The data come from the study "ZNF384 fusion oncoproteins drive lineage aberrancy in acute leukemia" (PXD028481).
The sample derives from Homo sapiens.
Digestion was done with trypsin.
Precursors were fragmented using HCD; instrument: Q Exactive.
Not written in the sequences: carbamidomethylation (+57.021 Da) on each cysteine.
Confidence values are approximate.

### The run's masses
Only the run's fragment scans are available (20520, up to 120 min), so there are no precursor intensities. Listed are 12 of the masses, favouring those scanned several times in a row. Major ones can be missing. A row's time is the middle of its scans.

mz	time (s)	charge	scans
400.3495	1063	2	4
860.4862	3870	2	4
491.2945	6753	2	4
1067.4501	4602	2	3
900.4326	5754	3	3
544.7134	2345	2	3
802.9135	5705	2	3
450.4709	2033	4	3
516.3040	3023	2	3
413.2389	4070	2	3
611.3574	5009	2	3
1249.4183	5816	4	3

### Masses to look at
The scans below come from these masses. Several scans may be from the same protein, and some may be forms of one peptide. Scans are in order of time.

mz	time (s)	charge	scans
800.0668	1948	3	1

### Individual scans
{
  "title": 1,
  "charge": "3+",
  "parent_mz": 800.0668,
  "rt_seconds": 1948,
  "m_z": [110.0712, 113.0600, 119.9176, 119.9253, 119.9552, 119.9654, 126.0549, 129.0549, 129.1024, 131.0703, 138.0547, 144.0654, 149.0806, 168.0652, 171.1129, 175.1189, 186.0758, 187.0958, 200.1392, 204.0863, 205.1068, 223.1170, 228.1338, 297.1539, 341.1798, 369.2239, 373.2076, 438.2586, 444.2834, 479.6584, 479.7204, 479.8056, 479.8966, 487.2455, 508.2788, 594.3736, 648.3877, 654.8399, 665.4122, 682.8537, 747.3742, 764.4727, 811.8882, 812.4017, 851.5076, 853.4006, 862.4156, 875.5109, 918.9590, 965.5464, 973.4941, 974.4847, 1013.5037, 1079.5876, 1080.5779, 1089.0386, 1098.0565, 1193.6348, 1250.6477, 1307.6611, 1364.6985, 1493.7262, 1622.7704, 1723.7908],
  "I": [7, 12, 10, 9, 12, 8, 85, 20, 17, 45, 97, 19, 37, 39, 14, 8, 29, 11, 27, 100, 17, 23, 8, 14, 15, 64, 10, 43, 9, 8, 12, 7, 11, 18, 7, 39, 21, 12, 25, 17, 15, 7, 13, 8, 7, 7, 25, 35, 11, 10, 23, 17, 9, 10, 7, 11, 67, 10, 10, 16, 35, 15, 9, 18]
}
ID: VASTLTEEGGGGGGGGGSVAPKPPR + O-linked sugar of composition HexNAc1 (+203.079 Da) (site open) (prob. 0.90)
From: Zinc finger protein 384 (ZNF384, Q8TF68)
Peak identities:
138.05	oxonium HexNAc fragment
144.07	oxonium HexNAc fragment
168.07	oxonium HexNAc-2H2O
171.11	b2
175.12	y1
186.08	oxonium HexNAc-H2O
204.09	oxonium HexNAc
341.18	b4-H2O
369.22	y3
373.21	internal-ASTL
594.37	y5
648.39	y6-NH3
665.41	y6
682.85	y17++
747.37	y18++
764.47	y7
811.89	y19++
851.51	y8
853.40	y20-H2O++
862.42	y20++
918.96	y21++
965.55	y10
1079.59	y12
1098.06	Y0++
1193.63	y14
1250.65	y15
1307.66	y16
1364.70	y17
1493.73	y18
1622.77	y19

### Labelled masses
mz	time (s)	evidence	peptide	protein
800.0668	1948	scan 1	VASTLTEEGGGGGGGGGSVAPKPPR with O-linked sugar of composition HexNAc1 (+203.079 Da) (unlocalised)	ZNF384